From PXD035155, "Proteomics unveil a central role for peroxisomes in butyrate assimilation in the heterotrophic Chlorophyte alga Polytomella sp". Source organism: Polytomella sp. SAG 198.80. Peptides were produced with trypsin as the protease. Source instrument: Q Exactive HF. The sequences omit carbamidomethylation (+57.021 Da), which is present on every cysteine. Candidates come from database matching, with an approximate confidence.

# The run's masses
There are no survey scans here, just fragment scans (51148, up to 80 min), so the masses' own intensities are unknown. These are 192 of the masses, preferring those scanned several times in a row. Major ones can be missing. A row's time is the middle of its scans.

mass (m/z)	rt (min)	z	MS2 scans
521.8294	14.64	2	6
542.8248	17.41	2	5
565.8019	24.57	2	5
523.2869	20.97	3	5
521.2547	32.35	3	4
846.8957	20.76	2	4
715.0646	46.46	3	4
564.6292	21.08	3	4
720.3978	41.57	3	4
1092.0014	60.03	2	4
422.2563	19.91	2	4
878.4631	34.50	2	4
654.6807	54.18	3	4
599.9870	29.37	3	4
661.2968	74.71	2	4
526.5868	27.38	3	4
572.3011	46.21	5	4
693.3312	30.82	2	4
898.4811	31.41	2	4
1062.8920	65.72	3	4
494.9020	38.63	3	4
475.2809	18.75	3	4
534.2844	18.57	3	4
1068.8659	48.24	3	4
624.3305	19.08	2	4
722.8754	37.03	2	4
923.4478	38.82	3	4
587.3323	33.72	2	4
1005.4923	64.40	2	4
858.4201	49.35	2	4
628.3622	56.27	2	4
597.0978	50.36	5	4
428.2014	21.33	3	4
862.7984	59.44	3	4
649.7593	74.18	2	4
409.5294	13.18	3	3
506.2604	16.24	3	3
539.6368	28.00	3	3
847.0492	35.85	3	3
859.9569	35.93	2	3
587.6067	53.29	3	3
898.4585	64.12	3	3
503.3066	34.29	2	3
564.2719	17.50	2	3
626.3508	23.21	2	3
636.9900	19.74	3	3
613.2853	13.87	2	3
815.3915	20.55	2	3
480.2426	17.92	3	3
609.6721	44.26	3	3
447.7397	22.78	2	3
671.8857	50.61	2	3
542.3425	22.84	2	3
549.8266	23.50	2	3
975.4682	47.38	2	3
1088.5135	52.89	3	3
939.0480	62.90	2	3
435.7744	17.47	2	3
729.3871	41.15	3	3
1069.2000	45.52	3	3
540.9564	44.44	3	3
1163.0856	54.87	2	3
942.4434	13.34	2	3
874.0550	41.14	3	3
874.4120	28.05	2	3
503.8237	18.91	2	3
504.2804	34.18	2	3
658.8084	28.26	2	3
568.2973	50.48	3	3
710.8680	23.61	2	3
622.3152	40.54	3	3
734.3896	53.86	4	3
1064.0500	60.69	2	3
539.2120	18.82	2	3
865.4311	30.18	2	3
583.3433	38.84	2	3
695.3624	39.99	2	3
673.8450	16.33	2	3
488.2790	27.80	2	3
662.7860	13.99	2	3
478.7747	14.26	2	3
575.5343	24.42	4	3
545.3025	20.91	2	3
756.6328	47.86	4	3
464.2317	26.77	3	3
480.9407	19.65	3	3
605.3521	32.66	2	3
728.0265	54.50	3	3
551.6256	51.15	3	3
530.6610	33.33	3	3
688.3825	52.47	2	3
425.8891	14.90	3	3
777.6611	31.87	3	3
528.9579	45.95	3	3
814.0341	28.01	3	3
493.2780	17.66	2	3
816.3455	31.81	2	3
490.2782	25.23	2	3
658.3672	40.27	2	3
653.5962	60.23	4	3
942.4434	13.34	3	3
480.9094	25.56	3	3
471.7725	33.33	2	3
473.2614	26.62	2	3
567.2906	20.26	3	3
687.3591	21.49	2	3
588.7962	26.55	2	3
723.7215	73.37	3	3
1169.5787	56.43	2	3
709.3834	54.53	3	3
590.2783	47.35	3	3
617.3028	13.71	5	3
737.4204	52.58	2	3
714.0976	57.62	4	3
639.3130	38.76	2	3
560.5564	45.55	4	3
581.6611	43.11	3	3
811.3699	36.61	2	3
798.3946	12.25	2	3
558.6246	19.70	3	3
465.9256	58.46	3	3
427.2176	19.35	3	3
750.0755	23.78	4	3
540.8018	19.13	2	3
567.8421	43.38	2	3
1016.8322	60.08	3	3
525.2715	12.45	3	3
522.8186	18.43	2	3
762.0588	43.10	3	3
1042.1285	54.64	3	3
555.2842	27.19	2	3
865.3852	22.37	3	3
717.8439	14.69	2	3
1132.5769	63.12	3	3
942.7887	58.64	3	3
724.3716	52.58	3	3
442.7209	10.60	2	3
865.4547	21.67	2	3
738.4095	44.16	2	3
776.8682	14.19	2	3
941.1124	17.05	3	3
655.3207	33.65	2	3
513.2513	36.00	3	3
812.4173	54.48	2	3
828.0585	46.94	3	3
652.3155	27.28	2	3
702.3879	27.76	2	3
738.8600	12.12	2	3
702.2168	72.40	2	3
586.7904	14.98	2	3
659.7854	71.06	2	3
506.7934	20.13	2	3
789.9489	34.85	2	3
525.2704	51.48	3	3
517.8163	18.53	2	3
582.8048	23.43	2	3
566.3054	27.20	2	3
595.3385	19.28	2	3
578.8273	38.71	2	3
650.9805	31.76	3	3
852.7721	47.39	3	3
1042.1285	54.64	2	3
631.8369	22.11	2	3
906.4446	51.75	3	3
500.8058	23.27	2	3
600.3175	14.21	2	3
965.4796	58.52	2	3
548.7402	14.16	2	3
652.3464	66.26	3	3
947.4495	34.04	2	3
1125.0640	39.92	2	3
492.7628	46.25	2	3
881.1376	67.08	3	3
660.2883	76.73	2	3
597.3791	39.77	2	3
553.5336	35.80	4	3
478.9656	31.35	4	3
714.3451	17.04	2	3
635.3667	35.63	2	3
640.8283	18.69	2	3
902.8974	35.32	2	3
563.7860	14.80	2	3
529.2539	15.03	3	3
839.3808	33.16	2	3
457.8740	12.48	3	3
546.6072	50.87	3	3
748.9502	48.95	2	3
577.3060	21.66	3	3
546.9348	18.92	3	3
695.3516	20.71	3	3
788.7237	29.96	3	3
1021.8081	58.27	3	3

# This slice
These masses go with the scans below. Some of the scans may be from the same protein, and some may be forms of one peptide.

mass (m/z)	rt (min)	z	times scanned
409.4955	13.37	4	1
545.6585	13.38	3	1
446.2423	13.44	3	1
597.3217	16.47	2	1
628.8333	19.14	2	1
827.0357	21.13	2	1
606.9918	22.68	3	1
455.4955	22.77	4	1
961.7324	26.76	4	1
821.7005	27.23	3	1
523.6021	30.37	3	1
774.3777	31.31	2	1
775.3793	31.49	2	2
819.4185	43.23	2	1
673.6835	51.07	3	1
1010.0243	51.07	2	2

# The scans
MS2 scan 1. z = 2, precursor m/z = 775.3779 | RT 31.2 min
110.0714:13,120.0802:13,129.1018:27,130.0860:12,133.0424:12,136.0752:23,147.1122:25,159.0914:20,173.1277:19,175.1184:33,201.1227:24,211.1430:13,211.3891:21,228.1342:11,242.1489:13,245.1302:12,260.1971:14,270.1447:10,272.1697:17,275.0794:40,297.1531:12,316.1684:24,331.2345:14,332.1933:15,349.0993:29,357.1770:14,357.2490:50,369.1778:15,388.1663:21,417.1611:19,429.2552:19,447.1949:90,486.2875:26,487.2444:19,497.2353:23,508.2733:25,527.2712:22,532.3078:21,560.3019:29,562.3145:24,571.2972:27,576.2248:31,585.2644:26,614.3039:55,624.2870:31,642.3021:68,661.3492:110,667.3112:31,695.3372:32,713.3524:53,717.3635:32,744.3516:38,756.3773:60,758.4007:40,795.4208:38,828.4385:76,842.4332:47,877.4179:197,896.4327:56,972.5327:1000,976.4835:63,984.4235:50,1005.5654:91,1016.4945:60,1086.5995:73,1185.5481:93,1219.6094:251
Assigned peaks:
129.1018	y1-H2O
130.0860	y1-NH3
133.0424	imm C(cam)
147.1122	y1
260.1971	y2
331.2345	y3
349.0993	b3
388.1663	internal CNI
576.2248	b5
661.3492	y6
972.5327	y9
Putative IDs:
#1 GMCNIPTLSQDALK isolated at M+2	65%
#2 ALM[Oxidation]NQVWMIDGQK	10%
#3 GMCN[Deamidated]IPTLSQDALK isolated at M+1	5%

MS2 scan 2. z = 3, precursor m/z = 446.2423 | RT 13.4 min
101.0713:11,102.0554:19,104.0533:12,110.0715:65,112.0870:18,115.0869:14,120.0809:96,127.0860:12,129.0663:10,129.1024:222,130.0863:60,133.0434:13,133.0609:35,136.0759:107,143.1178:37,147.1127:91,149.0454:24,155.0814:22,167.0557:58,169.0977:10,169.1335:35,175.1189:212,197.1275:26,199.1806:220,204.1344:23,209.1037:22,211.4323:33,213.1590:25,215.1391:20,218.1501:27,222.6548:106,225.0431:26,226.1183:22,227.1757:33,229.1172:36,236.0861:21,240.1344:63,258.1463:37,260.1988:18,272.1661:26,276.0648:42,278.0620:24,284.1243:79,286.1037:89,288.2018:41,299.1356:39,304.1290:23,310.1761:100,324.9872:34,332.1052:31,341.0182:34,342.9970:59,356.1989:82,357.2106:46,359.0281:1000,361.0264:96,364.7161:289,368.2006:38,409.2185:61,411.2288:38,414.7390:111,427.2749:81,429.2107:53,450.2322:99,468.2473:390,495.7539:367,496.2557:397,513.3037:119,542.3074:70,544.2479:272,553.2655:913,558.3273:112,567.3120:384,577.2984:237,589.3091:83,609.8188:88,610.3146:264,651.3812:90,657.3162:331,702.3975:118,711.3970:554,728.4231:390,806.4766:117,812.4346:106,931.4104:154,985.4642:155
Assigned peaks:
101.0713	imm Q
129.1024	y1-H2O
130.0863	y1-NH3
136.0759	imm Y
147.1127	y1
310.1761	y2
357.2106	b3
411.2288	y3
450.2322	y4-H2O
468.2473	y4
567.3120	y5
657.3162	b6
Putative IDs:
#1 LKDGQDLVGTYK	99%

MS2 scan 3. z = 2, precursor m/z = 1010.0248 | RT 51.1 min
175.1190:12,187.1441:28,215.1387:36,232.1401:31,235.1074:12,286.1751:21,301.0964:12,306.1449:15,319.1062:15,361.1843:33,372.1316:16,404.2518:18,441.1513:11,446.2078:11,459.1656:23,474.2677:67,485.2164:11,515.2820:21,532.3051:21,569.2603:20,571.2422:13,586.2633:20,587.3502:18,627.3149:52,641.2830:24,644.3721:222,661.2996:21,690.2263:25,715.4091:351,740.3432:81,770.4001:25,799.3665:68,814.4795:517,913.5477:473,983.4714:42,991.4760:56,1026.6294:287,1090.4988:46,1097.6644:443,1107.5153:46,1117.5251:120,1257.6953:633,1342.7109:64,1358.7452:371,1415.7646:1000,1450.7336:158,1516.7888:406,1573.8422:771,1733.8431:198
Assigned peaks:
175.1190	y1
187.1441	a2
215.1387	b2
232.1401	y2
286.1751	b3
301.0964	internal CGT-H2O
319.1062	internal CGT
361.1843	y3
446.2078	b4
474.2677	y4
485.2164	b5-H2O
586.2633	b6-H2O
587.3502	y5
644.3721	y6
661.2996	b7
715.4091	y7
814.4795	y8
913.5477	y9
1026.6294	y10
1097.6644	y11
1257.6953	y12
1358.7452	y13
1415.7646	y14
1573.8422	y16
1733.8431	y17
Putative IDs:
#1 TLACGTGTCALVVAGILEGR	99%

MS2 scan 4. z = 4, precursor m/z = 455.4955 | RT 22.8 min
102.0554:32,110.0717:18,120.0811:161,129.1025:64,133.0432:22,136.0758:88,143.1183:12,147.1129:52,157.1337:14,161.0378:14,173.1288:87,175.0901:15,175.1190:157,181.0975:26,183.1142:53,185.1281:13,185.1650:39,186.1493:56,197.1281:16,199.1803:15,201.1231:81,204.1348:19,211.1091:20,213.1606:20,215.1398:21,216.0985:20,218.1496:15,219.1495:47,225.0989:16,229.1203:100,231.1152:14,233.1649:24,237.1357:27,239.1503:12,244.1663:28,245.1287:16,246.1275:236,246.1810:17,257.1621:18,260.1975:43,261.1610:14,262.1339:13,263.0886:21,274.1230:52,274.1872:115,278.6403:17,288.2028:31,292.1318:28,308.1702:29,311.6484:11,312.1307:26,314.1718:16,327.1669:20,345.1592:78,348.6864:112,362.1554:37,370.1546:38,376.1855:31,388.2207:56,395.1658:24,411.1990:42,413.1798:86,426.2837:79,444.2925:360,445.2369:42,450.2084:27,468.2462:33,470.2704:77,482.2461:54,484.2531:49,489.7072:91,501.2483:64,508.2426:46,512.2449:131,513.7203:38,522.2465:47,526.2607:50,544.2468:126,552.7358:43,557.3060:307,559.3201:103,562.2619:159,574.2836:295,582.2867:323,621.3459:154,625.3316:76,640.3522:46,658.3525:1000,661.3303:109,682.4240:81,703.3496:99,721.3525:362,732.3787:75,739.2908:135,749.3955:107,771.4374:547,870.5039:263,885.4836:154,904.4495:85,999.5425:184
Assigned peaks:
102.0554	imm E
110.0717	imm H
120.0811	imm F
129.1025	y1-H2O
147.1129	y1
185.1650	internal VI-CO
197.1281	internal IT-H2O
201.1231	internal VE-CO
211.1091	internal VE-H2O
213.1606	internal VI
215.1398	internal IT
216.0985	internal TN
225.0989	internal SH
229.1203	internal VE
237.1357	internal HV
246.1810	y2
278.6403	b5-H2O++
312.1307	internal SSH
327.1669	b3-NH3
376.1855	internal EFV
411.1990	internal SSHV
413.1798	internal TSSH
445.2369	b4
470.2704	y4
557.3060	y5
574.2836	b5
658.3525	y6
721.3525	b6
771.4374	y7
870.5039	y8
999.5425	y9
Putative IDs:
#1 KTNTEFVEVITSSHVK	99%

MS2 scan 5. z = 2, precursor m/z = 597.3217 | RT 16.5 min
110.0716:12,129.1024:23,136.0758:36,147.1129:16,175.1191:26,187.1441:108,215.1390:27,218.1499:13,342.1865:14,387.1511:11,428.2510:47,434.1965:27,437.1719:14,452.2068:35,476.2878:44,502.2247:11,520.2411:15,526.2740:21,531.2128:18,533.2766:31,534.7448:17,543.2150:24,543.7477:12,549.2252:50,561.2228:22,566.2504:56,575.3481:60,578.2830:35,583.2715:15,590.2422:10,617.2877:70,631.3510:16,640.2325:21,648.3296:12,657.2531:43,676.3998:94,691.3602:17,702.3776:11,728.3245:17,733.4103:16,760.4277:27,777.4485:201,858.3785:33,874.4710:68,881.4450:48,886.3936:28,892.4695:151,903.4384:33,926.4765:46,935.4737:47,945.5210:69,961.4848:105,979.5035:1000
Assigned peaks:
175.1191	y1
187.1441	a2
215.1390	b2
476.2878	y4
575.3481	y5
676.3998	y6
760.4277	y7-NH3
777.4485	y7
874.4710	y8-H2O
892.4695	y8
961.4848	y9-H2O
979.5035	y9
Putative IDs:
#1 TLSDTTVSTLR	99%

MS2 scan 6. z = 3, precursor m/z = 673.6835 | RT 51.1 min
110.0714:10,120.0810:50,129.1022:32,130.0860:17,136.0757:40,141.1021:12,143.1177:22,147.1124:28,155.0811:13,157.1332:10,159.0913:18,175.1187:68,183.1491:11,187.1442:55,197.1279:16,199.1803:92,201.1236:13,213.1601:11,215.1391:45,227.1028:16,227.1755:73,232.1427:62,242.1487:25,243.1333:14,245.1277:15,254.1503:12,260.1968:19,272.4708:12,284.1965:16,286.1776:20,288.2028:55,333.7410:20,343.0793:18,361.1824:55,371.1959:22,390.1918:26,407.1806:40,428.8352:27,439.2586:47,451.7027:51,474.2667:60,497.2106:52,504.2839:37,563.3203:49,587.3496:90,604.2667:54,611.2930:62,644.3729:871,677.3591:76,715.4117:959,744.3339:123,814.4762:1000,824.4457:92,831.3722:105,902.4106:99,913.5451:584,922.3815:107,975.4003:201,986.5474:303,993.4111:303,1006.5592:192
Same neutral mass as scan 3, at another charge and at about the same time. The peaks in common include that scan's y2, y3, y4, y5, y6, y7, y8 and y9.
Assigned peaks:
175.1187	y1
187.1442	a2
197.1279	b2-H2O
199.1803	internal IL-CO
213.1601	internal LV
215.1391	b2
227.1755	internal IL
232.1427	y2
242.1487	internal AGI
243.1333	internal LE
284.1965	internal ALV
286.1776	b3
361.1824	y3
474.2667	y4
587.3496	y5
644.3729	y6
715.4117	y7
744.3339	b8-H2O
814.4762	y8
913.5451	y9
922.3815	b9
975.4003	b10-H2O
993.4111	b10
Putative IDs:
#1 TLACGTGTCALVVAGILEGR	99%

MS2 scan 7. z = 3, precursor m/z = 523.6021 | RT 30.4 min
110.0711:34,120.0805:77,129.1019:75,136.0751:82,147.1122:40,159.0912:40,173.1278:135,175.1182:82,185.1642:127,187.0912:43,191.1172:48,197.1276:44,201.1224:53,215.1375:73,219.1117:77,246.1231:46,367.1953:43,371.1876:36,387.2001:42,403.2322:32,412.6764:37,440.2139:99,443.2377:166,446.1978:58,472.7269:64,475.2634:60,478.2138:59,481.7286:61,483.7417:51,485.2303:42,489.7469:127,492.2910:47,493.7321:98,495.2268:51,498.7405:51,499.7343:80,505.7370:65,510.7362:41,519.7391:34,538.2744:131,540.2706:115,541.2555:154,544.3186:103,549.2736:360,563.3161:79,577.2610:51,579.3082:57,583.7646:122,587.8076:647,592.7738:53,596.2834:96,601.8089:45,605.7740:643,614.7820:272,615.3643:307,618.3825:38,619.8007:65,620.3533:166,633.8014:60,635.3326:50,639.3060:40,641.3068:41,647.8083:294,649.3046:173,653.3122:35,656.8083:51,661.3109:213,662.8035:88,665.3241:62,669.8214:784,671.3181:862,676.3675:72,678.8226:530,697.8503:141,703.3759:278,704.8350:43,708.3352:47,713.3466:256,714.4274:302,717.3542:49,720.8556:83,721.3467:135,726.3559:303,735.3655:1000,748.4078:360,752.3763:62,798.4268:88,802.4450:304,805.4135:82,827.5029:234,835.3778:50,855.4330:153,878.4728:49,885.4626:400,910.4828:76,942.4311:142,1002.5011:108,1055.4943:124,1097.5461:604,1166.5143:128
Assigned peaks: none
Putative IDs: no peptide assigned

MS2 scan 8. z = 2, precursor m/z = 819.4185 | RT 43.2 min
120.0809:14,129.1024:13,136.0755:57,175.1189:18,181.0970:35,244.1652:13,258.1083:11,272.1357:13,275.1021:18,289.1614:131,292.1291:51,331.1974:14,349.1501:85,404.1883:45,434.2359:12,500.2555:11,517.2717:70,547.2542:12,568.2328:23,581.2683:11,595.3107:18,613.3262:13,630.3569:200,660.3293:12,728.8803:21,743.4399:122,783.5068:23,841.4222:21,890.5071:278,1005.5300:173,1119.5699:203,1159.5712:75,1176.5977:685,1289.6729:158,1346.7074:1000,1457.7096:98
Assigned peaks:
120.0809	imm F
136.0755	imm Y
175.1189	y1
272.1357	y2-NH3
275.1021	b2-NH3
289.1614	y2
292.1291	b2
349.1501	b3
404.1883	y3
517.2717	y4
613.3262	y5-NH3
630.3569	y5
728.8803	y13-H2O++
743.4399	y6
890.5071	y7
1005.5300	y8
1119.5699	y9
1159.5712	y10-NH3
1176.5977	y10
1289.6729	y11
1346.7074	y12
Putative IDs:
#1 YQGLGNDFILIDNR	99%

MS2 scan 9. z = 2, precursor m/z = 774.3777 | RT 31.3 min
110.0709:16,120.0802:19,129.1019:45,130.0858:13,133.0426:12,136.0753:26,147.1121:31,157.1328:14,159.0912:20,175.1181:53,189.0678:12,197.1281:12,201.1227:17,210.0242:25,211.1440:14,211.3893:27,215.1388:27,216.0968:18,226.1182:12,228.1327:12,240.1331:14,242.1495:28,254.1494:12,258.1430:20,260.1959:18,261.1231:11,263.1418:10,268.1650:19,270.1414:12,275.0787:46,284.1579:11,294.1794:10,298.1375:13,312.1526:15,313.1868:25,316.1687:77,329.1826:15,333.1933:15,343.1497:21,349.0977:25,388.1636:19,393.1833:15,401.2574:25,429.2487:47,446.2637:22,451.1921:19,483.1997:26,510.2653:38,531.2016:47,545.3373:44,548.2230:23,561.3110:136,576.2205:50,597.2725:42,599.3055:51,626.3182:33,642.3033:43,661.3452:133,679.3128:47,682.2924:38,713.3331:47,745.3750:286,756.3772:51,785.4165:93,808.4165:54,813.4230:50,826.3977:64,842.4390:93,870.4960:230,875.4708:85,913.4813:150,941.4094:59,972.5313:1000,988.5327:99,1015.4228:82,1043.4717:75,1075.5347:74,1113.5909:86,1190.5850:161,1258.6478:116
Assigned peaks:
129.1019	y1-H2O
130.0858	y1-NH3
133.0426	imm C(cam)
147.1121	y1
189.0678	b2
260.1959	y2
329.1826	internal LSQ
349.0977	b3
388.1636	internal CNI
446.2637	y4
576.2205	b5
642.3033	internal PTLSQD
661.3452	y6
875.4708	y8
972.5313	y9
Putative IDs:
#1 GMCNIPTLSQDALK	99%

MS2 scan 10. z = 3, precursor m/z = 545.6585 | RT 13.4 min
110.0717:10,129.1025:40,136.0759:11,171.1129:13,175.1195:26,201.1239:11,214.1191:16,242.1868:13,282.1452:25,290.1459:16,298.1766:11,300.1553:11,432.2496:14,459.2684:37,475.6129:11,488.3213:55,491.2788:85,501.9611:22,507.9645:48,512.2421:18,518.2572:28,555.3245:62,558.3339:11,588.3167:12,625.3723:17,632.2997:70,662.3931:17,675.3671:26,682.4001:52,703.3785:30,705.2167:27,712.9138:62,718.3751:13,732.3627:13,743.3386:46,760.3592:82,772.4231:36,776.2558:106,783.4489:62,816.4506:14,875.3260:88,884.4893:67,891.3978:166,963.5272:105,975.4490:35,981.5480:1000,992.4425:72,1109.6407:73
Assigned peaks:
110.0717	imm H
175.1195	y1
201.1239	internal TV
242.1868	internal LK
282.1452	internal PTT-H2O
300.1553	internal PTT
475.6129	y13+++
488.3213	y4
491.2788	y9++
507.9645	y14+++
555.3245	y10++
625.3723	y5
662.3931	y12++
682.4001	y6
712.9138	y13++
783.4489	y7
884.4893	y8
963.5272	y9-H2O
981.5480	y9
1109.6407	y10
Putative IDs:
#1 IPTTLKPTTGHTVLR	99%

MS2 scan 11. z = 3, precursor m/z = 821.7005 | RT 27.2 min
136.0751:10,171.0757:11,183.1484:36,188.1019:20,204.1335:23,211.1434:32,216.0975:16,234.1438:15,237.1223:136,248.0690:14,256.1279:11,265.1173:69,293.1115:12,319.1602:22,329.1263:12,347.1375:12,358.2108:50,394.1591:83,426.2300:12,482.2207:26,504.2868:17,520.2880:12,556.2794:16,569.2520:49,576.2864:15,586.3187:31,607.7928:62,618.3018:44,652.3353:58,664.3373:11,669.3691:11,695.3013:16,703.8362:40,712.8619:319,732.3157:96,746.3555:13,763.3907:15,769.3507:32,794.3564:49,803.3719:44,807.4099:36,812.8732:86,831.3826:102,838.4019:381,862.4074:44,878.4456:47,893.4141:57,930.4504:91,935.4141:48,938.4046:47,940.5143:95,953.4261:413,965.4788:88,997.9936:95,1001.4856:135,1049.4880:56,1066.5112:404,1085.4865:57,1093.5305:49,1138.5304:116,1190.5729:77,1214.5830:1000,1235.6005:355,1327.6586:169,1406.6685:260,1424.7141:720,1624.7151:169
Assigned peaks:
136.0751	imm Y
204.1335	y2
237.1223	a2
265.1173	b2
319.1602	y3
329.1263	internal VSC-H2O
347.1375	internal VSC
394.1591	b3
482.2207	y4
504.2868	internal PHAVV
569.2520	y5
618.3018	y11++
703.8362	y13++
732.3157	y6
769.3507	y14++
812.8732	y15++
831.3826	y7
862.4074	y16++
930.4504	y8
1001.4856	y9
1138.5304	y10
1235.6005	y11
1406.6685	y13
1624.7151	y15
Putative IDs:
#1 TYEVSCVSMGNPHAVVYSYDGK	99%

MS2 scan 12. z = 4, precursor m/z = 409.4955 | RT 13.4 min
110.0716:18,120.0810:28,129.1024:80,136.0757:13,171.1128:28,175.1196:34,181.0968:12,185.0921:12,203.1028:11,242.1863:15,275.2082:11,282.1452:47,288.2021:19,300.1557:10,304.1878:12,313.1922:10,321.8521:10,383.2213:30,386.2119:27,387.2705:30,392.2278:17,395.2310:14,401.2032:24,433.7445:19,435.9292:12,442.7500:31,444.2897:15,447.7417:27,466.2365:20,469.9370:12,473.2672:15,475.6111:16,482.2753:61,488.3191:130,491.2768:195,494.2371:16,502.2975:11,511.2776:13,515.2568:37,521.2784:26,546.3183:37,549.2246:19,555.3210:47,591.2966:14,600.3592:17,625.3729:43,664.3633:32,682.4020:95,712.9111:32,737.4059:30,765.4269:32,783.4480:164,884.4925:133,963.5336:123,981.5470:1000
The same neutral mass as scan 10, in a different charge state and at about the same time. Recurring here: scan 10's y6, y7, y8, y9, y9++, y10++, y13++ and y13+++.
Assigned peaks:
110.0716	imm H
175.1196	y1
185.0921	internal TT-H2O
203.1028	internal TT
242.1863	internal LK
282.1452	internal PTT-H2O
288.2021	y2
300.1557	internal PTT
304.1878	y5-H2O++
313.1922	y5++
383.2213	b11+++
387.2705	y3
392.2278	y7++
395.2310	b4-H2O
433.7445	y8-H2O++
442.7500	y8++
475.6111	y13+++
482.2753	y9-H2O++
488.3191	y4
491.2768	y9++
494.2371	internal PTTGH
546.3183	y10-H2O++
555.3210	y10++
625.3729	y5
682.4020	y6
712.9111	y13++
765.4269	y7-H2O
783.4480	y7
884.4925	y8
963.5336	y9-H2O
981.5470	y9
Putative IDs:
#1 IPTTLKPTTGHTVLR	99%

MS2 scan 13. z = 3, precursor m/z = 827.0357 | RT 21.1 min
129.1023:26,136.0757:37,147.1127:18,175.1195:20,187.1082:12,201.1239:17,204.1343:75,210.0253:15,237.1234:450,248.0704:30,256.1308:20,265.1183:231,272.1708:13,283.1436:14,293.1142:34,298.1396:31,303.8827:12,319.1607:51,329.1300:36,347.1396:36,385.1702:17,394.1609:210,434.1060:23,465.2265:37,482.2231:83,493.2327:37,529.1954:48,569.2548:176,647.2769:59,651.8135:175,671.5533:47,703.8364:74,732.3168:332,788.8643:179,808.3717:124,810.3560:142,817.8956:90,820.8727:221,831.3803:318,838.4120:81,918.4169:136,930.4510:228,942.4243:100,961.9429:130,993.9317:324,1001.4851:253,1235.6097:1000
Against scan 11, the neutral mass is about 16.01 Da heavier. Recurring here: that scan's y4, y5, y6, y7, y8, y9, y11 and y13++. Shifted by that mass, divided by the ion's charge: scan 11's y15++ to 820.8727.
Assigned peaks:
129.1023	y1-H2O
136.0757	imm Y
147.1127	y1
187.1082	y2-NH3
204.1343	y2
237.1234	a2
248.0704	internal SC
265.1183	b2
293.1142	internal YE
319.1607	y3
329.1300	internal VSC-H2O
347.1396	internal VSC
394.1609	b3
482.2231	y4
493.2327	b4
529.1954	internal YSYD
569.2548	y5
703.8364	y13++
732.3168	y6
820.8727	y15++
831.3803	y7
930.4510	y8
961.9429	y18-CH4SO++
993.9317	y18++
1001.4851	y9
1235.6097	y11
Putative IDs:
#1 TYEVSCVSM[Oxidation]GNPHAVVYSYDGK	99%

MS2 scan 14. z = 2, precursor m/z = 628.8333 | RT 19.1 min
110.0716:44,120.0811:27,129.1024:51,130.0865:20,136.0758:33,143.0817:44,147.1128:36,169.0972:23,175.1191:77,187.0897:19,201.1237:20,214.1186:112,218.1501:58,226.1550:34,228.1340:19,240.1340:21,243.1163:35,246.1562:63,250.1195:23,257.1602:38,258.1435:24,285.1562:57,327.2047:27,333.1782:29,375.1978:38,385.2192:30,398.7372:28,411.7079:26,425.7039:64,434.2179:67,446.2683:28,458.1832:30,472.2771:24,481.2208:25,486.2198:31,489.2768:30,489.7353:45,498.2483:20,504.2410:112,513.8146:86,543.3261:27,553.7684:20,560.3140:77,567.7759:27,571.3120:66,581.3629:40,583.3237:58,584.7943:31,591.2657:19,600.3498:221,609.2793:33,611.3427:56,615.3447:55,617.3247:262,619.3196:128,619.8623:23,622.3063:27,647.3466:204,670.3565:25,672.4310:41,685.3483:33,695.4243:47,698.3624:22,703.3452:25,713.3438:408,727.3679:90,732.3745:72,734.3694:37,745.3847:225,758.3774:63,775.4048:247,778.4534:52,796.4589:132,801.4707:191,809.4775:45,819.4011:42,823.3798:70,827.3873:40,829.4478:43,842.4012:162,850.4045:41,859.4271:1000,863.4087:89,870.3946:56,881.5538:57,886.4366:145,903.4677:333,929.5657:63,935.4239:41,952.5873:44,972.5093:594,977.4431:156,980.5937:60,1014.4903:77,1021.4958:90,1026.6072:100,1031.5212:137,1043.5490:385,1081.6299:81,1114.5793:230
Assigned peaks:
143.0817	b2
175.1191	y1
214.1186	b3
246.1562	y2
257.1602	a4
285.1562	b4
327.2047	internal AAAL
375.1978	y3
504.2410	y4
617.3247	y5
727.3679	y6-H2O
745.3847	y6
842.4012	y7-NH3
859.4271	y7
972.5093	y8
1043.5490	y9
1114.5793	y10
Putative IDs:
#1 AAAALNQLEEAR	99%

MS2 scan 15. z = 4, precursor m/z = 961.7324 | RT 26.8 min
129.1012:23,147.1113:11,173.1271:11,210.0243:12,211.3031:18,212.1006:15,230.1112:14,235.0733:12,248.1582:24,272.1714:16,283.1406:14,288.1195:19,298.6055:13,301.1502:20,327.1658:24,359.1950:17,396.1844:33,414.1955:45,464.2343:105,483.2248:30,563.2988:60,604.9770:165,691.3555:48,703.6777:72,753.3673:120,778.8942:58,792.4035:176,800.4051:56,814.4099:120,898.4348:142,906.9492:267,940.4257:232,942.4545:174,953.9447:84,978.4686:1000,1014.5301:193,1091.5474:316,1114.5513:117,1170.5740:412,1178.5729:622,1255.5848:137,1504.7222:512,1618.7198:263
Assigned peaks:
129.1012	y1-H2O
147.1113	y1
173.1271	a2
212.1006	internal NP
230.1112	internal TQ
248.1582	y2
301.1502	internal NSV
327.1658	internal PTQ
359.1950	y3-H2O
414.1955	internal PTQS
464.2343	y4
563.2988	y5
604.9770	b17+++
691.3555	y6
778.8942	b14++
792.4035	y7
800.4051	b7
814.4099	b15++
898.4348	b17-NH3++
906.9492	b17++
978.4686	y9
1014.5301	b9
1091.5474	y10
1170.5740	b22++
1178.5729	y11
1504.7222	y14
Putative IDs:
#1 SIKENVETIKNEGNANALNSVNPTQSLGETQVSETK	90%

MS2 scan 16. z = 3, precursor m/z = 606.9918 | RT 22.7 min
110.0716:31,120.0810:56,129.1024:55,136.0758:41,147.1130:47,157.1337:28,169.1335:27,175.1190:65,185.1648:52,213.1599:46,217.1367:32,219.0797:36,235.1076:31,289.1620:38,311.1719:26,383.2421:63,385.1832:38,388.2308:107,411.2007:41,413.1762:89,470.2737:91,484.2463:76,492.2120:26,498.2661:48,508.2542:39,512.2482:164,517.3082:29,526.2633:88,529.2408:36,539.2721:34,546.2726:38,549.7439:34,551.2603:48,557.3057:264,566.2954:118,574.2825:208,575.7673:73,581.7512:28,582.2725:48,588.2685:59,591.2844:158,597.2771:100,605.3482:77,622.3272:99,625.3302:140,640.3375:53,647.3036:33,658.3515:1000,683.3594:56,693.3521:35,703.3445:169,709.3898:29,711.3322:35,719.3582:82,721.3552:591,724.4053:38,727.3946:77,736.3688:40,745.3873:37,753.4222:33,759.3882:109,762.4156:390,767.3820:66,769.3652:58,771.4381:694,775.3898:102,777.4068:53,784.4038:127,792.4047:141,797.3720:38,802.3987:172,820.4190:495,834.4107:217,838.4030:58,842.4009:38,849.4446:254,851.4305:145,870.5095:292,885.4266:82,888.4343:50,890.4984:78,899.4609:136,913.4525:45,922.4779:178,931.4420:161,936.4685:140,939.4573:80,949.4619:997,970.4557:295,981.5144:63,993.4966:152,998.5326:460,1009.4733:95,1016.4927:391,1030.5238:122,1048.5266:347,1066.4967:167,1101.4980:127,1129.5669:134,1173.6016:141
The same neutral mass as scan 4, in a different charge state and at about the same time. Shared peaks include that scan's b5, b6, y1, y4, y5, y6, y7 and y8.
Assigned peaks:
110.0716	imm H
120.0810	imm F
129.1024	y1-H2O
147.1130	y1
185.1648	internal VI-CO
213.1599	internal VI
383.2421	y3
411.2007	internal SSHV
413.1762	internal TSSH
470.2737	y4
492.2120	internal NTEF
557.3057	y5
574.2825	b5
640.3375	y6-H2O
658.3515	y6
703.3445	b6-H2O
721.3552	b6
753.4222	y7-H2O
771.4381	y7
802.3987	b7-H2O
820.4190	b7
870.5095	y8
931.4420	b8-H2O
949.4619	b8
1030.5238	b9-H2O
1048.5266	b9
Putative IDs:
#1 KTNTEFVEVITSSHVK	99%

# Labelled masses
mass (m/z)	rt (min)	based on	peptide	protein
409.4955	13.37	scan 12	IPTTLKPTTGHTVLR	diaminopimelate epimerase (A0A7S0VFM3)
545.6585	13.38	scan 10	IPTTLKPTTGHTVLR	diaminopimelate epimerase (A0A7S0VFM3)
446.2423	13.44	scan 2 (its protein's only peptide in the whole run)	LKDGQDLVGTYK	Coatomer subunit zeta (A0A7S0UUI0) (rests on one peptide)
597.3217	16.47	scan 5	TLSDTTVSTLR	Uncharacterized protein (A0A7S0YIE0)
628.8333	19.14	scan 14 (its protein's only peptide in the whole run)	AAAALNQLEEAR	Uncharacterized protein (A0A7S0UXZ6) (rests on one peptide)
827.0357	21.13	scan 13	TYEVSCVSM[Oxidation]GNPHAVVYSYDGK	diaminopimelate epimerase (A0A7S0VFM3)
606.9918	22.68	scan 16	KTNTEFVEVITSSHVK	diaminopimelate epimerase (A0A7S0VFM3)
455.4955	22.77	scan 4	KTNTEFVEVITSSHVK	diaminopimelate epimerase (A0A7S0VFM3)
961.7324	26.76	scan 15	SIKENVETIKNEGNANALNSVNPTQSLGETQVSETK	Uncharacterized protein (A0A7S0YIE0)
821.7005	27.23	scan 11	TYEVSCVSMGNPHAVVYSYDGK	diaminopimelate epimerase (A0A7S0VFM3)
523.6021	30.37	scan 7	no label	-
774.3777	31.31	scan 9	GMCNIPTLSQDALK	Uncharacterized protein (A0A7S0YIE0)
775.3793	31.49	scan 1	GMCNIPTLSQDALK isolated at M+2 (uncertain)	Uncharacterized protein (A0A7S0YIE0), if the peptide is right
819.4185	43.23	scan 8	YQGLGNDFILIDNR	diaminopimelate epimerase (A0A7S0VFM3)
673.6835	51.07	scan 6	TLACGTGTCALVVAGILEGR	diaminopimelate epimerase (A0A7S0VFM3)
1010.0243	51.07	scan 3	TLACGTGTCALVVAGILEGR	diaminopimelate epimerase (A0A7S0VFM3)

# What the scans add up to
- Scans 3, 4, 6, 8, 10, 11, 12, 13 and 16: 5 peptides of diaminopimelate epimerase (PPAR00522_LOCUS17895, A0A7S0VFM3, Polytomella parva). These scans cover residues 33-46, 155-169, 178-199, 226-241 and 252-271 of its 314 residues.
- Scans 5, 9 and 15: 3 peptides of Uncharacterized protein (PPAR00522_LOCUS13289, A0A7S0YIE0, Polytomella parva). These scans cover residues 98-108, 134-169 and 279-292 of its 307 residues. Scan 1 may belong here too.